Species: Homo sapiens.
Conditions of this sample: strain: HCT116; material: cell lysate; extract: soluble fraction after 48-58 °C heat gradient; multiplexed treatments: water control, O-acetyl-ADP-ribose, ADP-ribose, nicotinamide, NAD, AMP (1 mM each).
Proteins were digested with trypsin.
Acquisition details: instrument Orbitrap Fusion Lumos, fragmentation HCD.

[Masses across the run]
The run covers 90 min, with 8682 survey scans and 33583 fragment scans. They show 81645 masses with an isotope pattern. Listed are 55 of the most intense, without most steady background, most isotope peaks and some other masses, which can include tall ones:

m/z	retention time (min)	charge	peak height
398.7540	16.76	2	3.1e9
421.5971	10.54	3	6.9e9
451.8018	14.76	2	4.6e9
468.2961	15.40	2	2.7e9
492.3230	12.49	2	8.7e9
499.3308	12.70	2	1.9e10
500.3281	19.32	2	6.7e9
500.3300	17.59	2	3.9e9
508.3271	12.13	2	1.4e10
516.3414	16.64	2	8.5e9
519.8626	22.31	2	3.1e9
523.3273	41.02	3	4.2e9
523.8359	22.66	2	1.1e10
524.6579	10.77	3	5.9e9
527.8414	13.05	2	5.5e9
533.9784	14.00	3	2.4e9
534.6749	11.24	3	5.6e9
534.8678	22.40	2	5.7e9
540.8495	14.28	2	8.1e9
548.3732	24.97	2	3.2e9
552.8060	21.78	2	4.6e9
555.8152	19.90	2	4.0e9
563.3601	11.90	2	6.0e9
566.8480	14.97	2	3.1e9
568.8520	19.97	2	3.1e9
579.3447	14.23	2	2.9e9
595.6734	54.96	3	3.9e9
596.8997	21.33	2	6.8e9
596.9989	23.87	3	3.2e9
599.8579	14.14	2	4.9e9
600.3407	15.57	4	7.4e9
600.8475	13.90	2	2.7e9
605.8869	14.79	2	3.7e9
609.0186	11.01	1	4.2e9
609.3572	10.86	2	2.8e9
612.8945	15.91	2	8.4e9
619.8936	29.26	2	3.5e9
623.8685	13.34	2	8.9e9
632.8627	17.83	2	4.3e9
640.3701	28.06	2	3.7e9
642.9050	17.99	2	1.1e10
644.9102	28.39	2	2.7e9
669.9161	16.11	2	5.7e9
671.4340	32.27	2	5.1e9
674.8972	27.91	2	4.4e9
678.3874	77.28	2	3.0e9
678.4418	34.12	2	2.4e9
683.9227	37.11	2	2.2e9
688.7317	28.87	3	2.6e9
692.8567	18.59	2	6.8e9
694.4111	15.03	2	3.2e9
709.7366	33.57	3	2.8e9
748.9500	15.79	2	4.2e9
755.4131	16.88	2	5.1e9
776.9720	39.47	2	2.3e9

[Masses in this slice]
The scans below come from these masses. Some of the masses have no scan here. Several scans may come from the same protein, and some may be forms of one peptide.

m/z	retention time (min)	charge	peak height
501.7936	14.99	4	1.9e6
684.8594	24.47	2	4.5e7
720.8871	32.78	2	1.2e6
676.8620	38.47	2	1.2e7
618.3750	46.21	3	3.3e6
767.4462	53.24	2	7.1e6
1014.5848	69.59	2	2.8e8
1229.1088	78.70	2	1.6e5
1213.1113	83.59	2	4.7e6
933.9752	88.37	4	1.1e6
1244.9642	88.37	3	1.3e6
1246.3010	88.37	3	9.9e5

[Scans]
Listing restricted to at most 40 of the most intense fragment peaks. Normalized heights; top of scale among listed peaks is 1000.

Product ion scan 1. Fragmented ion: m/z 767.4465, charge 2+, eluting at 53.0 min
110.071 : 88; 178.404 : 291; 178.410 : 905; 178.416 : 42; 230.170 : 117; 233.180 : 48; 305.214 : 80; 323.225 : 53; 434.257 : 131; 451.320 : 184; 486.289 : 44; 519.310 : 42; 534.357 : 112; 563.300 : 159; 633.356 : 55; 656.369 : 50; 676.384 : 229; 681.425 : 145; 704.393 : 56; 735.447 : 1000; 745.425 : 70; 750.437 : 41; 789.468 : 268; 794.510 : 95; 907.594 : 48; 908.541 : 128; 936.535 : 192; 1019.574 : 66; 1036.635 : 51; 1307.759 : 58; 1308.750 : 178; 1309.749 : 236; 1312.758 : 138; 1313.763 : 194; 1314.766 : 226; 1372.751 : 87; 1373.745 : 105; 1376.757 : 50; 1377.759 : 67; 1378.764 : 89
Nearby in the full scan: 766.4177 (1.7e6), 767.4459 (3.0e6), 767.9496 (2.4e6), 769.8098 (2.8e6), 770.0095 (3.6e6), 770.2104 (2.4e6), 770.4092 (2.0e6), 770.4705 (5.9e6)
Sequence: [TMTpro]-EELLFM[Oxidation]K[TMTpro]
Assignment confidence: 0.99
Peak labels: 735.45 [precursor-CH4SO²⁺] | 789.47 [b4] | 676.38 [b3] | 936.54 [b5] | 451.32 [y1] | 563.30 [b2] | 681.43 [y3-CH4SO] | 434.26 [b1] | 908.54 [a5] | 534.36 [y2-CH4SO] | 794.51 [y4-CH4SO] | 305.21 [cleaved tag] | 745.43 [y3] | 1019.57 [b6-CH4SO] | 1036.64 [y6-CH4SO] | 907.59 [y5-CH4SO]

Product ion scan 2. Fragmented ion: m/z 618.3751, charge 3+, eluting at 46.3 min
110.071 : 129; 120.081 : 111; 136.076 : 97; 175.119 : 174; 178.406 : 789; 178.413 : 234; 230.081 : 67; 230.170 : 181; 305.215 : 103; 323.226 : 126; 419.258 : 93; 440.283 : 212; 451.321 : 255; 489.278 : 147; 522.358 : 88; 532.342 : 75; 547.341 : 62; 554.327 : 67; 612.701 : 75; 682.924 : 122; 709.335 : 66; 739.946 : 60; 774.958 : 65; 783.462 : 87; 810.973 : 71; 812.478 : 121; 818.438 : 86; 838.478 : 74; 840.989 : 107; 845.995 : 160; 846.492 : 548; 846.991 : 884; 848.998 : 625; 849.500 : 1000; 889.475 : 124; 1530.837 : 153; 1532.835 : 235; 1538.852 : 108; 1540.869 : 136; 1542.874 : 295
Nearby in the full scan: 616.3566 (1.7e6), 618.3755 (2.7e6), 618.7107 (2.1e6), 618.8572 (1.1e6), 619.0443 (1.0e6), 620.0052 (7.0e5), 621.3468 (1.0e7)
Sequence: [TMTpro]-NLK[TMTpro]ASLENSLR
Assignment confidence: 0.90
Peak labels: 175.12 [y1] | 489.28 [y4] | 889.48 [y8] | 682.92 [b7²⁺] | 305.22 [cleaved tag] | 419.26 [b1] | 783.46 [b9²⁺] | 818.44 [y7] | 612.70 [precursor-NH3³⁺] | 532.34 [b2] | 739.95 [b8²⁺]

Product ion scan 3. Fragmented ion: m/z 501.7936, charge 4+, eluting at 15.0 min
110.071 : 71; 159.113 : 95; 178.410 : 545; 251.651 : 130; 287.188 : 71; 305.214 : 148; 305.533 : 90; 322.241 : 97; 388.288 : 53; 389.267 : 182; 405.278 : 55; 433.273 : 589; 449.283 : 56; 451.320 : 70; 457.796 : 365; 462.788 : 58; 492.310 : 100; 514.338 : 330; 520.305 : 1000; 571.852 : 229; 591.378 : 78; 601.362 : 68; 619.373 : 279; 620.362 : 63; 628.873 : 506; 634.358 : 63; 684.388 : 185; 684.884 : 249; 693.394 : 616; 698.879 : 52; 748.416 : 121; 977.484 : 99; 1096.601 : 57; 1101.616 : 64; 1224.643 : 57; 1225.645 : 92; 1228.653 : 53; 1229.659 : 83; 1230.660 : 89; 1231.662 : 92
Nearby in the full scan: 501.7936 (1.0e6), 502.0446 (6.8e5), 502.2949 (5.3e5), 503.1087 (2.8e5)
Sequence: [TMTpro]-QSVENDIHGLRK[TMTpro]
Assignment confidence: 0.99
Peak labels: 520.31 [b2] | 693.39 [y9²⁺] | 433.27 [b1] | 628.87 [y8²⁺] | 457.80 [y5²⁺] | 514.34 [y6²⁺] | 619.37 [b3] | 684.88 [y9-NH3²⁺] | 571.85 [y7²⁺] | 684.39 [y9-H2O²⁺] | 389.27 [y4²⁺] | 305.21 [cleaved tag] | 748.42 [b4] | 492.31 [a2] | 977.48 [b6] | 305.53 [y5³⁺] | 591.38 [a3] | 110.07 [imm H] | 451.32 [y1] | 601.36 [b3-H2O] | 620.36 [y8-NH3²⁺] | 449.28 [y5-NH3²⁺] | 405.28 [a1]

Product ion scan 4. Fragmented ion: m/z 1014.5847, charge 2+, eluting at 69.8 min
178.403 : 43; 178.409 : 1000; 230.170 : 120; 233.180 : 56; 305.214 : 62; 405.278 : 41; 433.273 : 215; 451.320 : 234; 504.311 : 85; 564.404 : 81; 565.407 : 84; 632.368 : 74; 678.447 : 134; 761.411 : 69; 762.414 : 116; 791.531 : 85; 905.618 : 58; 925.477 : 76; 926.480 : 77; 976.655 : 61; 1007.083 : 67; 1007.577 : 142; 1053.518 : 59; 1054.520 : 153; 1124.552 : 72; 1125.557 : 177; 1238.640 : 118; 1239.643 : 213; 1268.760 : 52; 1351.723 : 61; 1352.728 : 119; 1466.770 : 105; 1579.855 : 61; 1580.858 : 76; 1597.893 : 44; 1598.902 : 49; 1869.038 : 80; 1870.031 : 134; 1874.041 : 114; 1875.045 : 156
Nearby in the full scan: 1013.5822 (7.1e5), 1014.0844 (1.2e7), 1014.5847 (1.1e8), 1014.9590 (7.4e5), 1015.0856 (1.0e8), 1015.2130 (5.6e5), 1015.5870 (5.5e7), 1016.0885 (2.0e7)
Sequence: [TMTpro]-QAQEYEALLNIK[TMTpro]
Assignment confidence: 0.99
Peak labels: 451.32 [y1] | 433.27 [b1] | 678.45 [y3] | 504.31 [b2] | 791.53 [y4] | 564.40 [y2] | 632.37 [b3] | 1124.55 [b7] | 761.41 [b4] | 305.21 [cleaved tag] | 1053.52 [b6] | 405.28 [a1]

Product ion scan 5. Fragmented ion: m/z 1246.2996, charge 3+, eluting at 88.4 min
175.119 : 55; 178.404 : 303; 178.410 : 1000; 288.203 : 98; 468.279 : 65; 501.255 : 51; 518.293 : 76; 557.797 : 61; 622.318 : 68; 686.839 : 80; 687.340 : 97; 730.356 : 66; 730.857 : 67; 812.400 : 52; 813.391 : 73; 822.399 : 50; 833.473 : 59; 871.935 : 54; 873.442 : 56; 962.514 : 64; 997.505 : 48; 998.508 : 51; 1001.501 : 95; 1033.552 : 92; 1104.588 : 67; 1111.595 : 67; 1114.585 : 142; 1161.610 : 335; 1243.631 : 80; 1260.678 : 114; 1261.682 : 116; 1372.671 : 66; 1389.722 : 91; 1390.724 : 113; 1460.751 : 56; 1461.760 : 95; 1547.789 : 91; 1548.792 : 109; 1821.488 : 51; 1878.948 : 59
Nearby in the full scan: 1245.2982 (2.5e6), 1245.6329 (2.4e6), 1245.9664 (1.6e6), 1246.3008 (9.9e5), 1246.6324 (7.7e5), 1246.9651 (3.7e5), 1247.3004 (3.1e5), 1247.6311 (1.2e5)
Sequence: [TMTpro]-YW[Trp->Kynurenin]SQQIEESTTVVTTQSAEVGAAETTLTELR
Assignment confidence: 0.85
Peak labels: 1161.61 [y11] | 1114.59 [b6] | 1261.68 [y12+i] | 1260.68 [y12] | 1390.72 [y13+i] | 1548.79 [y15+i] | 288.20 [y2] | 1001.50 [b5] | 1461.76 [y14+i] | 1033.55 [y9] | 1547.79 [y15] | 1389.72 [y13] | 1243.63 [b7] | 518.29 [y4] | 1104.59 [y10] | 1372.67 [b8] | 468.28 [b1] | 962.51 [y8] | 833.47 [y7] | 873.44 [b4] | 1460.75 [y14] | 175.12 [y1]

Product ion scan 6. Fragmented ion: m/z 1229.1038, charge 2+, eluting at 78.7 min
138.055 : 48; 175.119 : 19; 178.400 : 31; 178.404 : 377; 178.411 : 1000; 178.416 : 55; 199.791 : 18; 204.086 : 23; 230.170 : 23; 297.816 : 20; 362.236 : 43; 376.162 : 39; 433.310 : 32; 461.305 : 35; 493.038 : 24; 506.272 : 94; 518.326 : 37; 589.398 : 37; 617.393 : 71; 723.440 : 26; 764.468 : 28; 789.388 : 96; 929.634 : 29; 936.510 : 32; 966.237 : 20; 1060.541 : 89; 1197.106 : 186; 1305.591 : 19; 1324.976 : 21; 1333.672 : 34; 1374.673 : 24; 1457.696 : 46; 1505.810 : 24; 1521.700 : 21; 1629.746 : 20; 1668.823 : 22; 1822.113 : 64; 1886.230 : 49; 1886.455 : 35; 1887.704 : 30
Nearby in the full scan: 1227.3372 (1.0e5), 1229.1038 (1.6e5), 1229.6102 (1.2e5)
Sequence: [TMTpro]-GVGVFGDM[Oxidation]AQDTGIPADIW[Dioxidation]R
Assignment confidence: 0.90
Peak labels: 1197.11 [precursor-CH4SO²⁺] | 789.39 [y6] | 506.27 [y3] | 1060.54 [y9] | 617.39 [b4] | 1457.70 [y13-CH4SO] | 362.24 [b1] | 376.16 [y2-NH3] | 589.40 [a4] | 518.33 [b3] | 461.31 [b2] | 1333.67 [b11-CH4SO] | 936.51 [b7] | 433.31 [a2] | 764.47 [b5] | 1374.67 [y12] | 1668.82 [b14] | 1521.70 [y13] | 1629.75 [y15-CH4SO] | 175.12 [y1]

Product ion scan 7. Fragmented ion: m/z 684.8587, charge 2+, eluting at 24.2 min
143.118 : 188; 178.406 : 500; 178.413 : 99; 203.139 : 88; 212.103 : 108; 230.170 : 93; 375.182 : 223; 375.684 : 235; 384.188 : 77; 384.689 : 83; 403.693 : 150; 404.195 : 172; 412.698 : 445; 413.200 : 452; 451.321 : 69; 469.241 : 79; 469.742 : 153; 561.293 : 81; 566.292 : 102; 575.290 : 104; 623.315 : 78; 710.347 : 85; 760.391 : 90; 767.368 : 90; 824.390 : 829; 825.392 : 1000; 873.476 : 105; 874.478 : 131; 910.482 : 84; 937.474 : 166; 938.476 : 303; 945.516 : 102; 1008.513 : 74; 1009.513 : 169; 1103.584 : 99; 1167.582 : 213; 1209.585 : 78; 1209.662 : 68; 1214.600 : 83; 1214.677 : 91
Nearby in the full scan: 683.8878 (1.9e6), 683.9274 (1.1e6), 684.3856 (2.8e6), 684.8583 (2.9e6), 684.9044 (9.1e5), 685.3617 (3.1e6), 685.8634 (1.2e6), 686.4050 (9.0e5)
Sequence: [TMTpro]-GGM[Oxidation]GSGGLATGIA
Assignment confidence: 0.99
Peak labels: 824.39 [b7] | 937.47 [b8] | 873.48 [b8-CH4SO] | 566.29 [b3] | 767.37 [b6] | 760.39 [b7-CH4SO] | 203.14 [y2] | 710.35 [b5] | 623.32 [b4] | 1008.51 [b9]

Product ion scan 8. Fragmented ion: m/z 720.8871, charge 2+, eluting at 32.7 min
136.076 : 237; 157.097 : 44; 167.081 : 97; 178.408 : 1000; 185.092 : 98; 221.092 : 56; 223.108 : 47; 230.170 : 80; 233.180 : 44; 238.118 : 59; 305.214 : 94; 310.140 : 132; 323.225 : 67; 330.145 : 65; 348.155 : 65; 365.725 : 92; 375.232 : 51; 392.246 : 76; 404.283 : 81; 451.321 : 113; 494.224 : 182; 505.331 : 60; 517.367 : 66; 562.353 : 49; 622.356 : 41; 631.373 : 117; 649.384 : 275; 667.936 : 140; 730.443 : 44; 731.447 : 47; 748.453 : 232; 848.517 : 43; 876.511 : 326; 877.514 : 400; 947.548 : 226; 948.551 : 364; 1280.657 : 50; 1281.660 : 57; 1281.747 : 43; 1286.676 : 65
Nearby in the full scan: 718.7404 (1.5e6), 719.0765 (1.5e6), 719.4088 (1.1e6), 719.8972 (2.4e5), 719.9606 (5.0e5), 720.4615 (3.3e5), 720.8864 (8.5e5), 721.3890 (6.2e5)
Sequence: [TMTpro]-SLGSVQAPSYGA
Assignment confidence: 0.99
Peak labels: 876.51 [b6] | 649.38 [b4] | 136.08 [imm Y] | 748.45 [b5] | 947.55 [b7] | 494.22 [y5] | 310.14 [y3] | 631.37 [b4-H2O] | 305.21 [cleaved tag] | 392.25 [b1] | 330.15 [PSY-H2O internal] | 348.16 [PSY internal] | 505.33 [b2] | 562.35 [b3] | 730.44 [b5-H2O] | 848.52 [a6]

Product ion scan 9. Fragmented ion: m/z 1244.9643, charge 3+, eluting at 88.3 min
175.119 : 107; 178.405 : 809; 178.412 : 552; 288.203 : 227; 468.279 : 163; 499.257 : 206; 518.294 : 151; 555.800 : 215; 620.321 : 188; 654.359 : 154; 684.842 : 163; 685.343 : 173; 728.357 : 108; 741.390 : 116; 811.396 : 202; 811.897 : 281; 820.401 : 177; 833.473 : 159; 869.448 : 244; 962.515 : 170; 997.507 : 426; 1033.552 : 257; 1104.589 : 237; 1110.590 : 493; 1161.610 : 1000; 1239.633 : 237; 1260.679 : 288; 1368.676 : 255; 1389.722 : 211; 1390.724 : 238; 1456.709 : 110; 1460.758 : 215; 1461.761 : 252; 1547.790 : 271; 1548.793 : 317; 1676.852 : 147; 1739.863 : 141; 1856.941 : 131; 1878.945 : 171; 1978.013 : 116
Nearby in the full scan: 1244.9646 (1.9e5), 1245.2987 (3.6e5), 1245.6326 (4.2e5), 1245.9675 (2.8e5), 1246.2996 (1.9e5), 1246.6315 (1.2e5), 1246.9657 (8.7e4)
Against scan 5, the neutral mass is about 4.01 Da lighter. Shared peaks include that scan's y8, y9, y10, y11, y12, y13, y14 and y15. Shifted by that mass: that scan's b4 to 869.45, b5 to 997.51, b6 to 1110.59, b7 to 1239.63, b8 to 1368.68.
Sequence: [TMTpro]-YWSQQIEESTTVVTTQSAEVGAAETTLTELR
Assignment confidence: 0.99
Peak labels: 1161.61 [y11] | 1110.59 [b6] | 997.51 [b5] | 1548.79 [y15+i] | 1260.68 [y12] | 1547.79 [y15] | 1033.55 [y9] | 1368.68 [b8] | 1461.76 [y14+i] | 869.45 [b4] | 1390.72 [y13+i] | 1239.63 [b7] | 1104.59 [y10] | 288.20 [y2] | 1460.76 [y14] | 1389.72 [y13] | 962.52 [y8] | 468.28 [b1] | 833.47 [y7] | 654.36 [b2] | 518.29 [y4] | 741.39 [b3] | 175.12 [y1]

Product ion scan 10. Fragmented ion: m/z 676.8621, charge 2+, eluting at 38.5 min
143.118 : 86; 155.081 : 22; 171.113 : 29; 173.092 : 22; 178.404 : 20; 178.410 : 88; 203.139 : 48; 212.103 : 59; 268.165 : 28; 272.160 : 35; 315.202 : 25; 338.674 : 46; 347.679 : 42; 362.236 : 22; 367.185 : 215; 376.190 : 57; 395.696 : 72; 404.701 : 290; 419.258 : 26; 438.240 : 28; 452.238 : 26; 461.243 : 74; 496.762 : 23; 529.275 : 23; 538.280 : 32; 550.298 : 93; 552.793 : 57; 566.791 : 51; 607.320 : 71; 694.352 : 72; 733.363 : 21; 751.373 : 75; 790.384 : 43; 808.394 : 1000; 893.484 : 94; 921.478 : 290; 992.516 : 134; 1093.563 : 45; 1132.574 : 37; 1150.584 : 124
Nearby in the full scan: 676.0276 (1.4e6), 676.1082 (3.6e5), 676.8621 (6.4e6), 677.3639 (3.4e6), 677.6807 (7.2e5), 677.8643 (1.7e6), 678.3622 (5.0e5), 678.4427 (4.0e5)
Relative to scan 7, the neutral mass is about 15.99 Da lighter. Shared peaks include scan 7's y2. Moved by the same mass: scan 7's b3 to 550.30, b4 to 607.32, b5 to 694.35, b6 to 751.37, b7 to 808.39.
Sequence: [TMTpro]-GGMGSGGLATGIA
Assignment confidence: 0.99
Peak labels: 808.39 [b7] | 921.48 [b8] | 992.52 [b9] | 1150.58 [b11] | 893.48 [a8] | 550.30 [b3] | 143.12 [GL-CO internal] | 751.37 [b6] | 694.35 [b5] | 607.32 [b4] | 203.14 [y2] | 1093.56 [b10] | 790.38 [b7-H2O] | 1132.57 [b11-H2O] | 272.16 [TGI internal] | 171.11 [GL internal] | 419.26 [b2] | 173.09 [AT internal] | 362.24 [b1] | 155.08 [AT-H2O internal] | 733.36 [b6-H2O]

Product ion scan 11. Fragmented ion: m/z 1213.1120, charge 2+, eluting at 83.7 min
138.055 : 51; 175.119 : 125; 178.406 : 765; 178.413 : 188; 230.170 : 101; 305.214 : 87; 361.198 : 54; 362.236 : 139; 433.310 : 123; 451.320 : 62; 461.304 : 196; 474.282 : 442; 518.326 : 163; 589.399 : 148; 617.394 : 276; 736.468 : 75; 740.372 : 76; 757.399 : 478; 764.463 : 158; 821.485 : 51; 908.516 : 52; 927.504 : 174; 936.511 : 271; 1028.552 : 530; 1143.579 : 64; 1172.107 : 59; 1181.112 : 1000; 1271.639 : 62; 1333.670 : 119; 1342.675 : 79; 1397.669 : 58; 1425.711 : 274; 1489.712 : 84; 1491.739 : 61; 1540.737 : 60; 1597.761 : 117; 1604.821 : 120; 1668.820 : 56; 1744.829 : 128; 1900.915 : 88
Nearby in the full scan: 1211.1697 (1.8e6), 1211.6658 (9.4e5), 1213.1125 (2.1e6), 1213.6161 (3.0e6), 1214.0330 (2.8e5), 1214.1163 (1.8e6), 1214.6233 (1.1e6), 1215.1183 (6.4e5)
Compared with scan 6, this peptide measures about 31.98 Da lighter. Recurring here: that scan's b1, b2, b3, b4, b5, b7, b14 and y1. Moved by the same mass: that scan's y3 to 474.28, y6 to 757.40, y9 to 1028.55, y12 to 1342.68, y13 to 1489.71.
Sequence: [TMTpro]-GVGVFGDM[Oxidation]AQDTGIPADIWR
Assignment confidence: 0.99
Peak labels: 1181.11 [precursor-CH4SO²⁺] | 1028.55 [y9] | 757.40 [y6] | 474.28 [y3] | 617.39 [b4] | 1425.71 [y13-CH4SO] | 936.51 [b7] | 461.30 [b2] | 927.50 [y8] | 518.33 [b3] | 764.46 [b5] | 589.40 [a4] | 362.24 [b1] | 1744.83 [y16-CH4SO] | 175.12 [y1] | 433.31 [a2] | 1604.82 [b14-CH4SO] | 1333.67 [b11-CH4SO] | 1597.76 [y15-CH4SO] | 1900.92 [y18-CH4SO] | 305.21 [cleaved tag] | 1489.71 [y13] | 1342.68 [y12] | 740.37 [y6-NH3] | 736.47 [a5] | 1143.58 [y10] | 1271.64 [y11] | 1491.74 [b13-CH4SO] | 1540.74 [y14-CH4SO] | 1397.67 [b11] | 1668.82 [b14] | 361.20 [y2] | 908.52 [a7] | 821.49 [b6]

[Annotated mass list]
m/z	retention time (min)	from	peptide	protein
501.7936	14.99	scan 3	[TMTpro]-QSVENDIHGLRK[TMTpro]	KRT18 (or a close relative)
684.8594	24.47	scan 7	[TMTpro]-GGM[Oxidation]GSGGLATGIA	KRT18 (or a close relative)
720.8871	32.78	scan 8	[TMTpro]-SLGSVQAPSYGA	KRT18 (or a close relative)
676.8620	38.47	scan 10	[TMTpro]-GGMGSGGLATGIA	KRT18 (or a close relative)
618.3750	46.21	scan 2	[TMTpro]-NLK[TMTpro]ASLENSLR	KRT18 (or a close relative)
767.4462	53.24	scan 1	[TMTpro]-EELLFM[Oxidation]K[TMTpro]	KRT18 (or a close relative)
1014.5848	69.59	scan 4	[TMTpro]-QAQEYEALLNIK[TMTpro]	KRT18 (or a close relative)
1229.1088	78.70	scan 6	[TMTpro]-GVGVFGDM[Oxidation]AQDTGIPADIW[Dioxidation]R	MARS1
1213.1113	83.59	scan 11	[TMTpro]-GVGVFGDM[Oxidation]AQDTGIPADIWR	MARS1
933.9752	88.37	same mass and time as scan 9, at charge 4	[TMTpro]-YWSQQIEESTTVVTTQSAEVGAAETTLTELR	KRT18 (or a close relative)
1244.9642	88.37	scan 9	[TMTpro]-YWSQQIEESTTVVTTQSAEVGAAETTLTELR	KRT18 (or a close relative)
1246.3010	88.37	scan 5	[TMTpro]-YW[Trp->Kynurenin]SQQIEESTTVVTTQSAEVGAAETTLTELR	KRT18 (or a close relative)

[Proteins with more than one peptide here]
- Scans 1, 2, 3, 4, 5, 7, 8, 9 and 10: 7 peptides of Keratin, type I cytoskeletal 18 (KRT18, P05783). These scans cover residues 15-26, 56-68, 176-187, 208-214, 270-300, 315-325 and 359-370 of its 430 residues.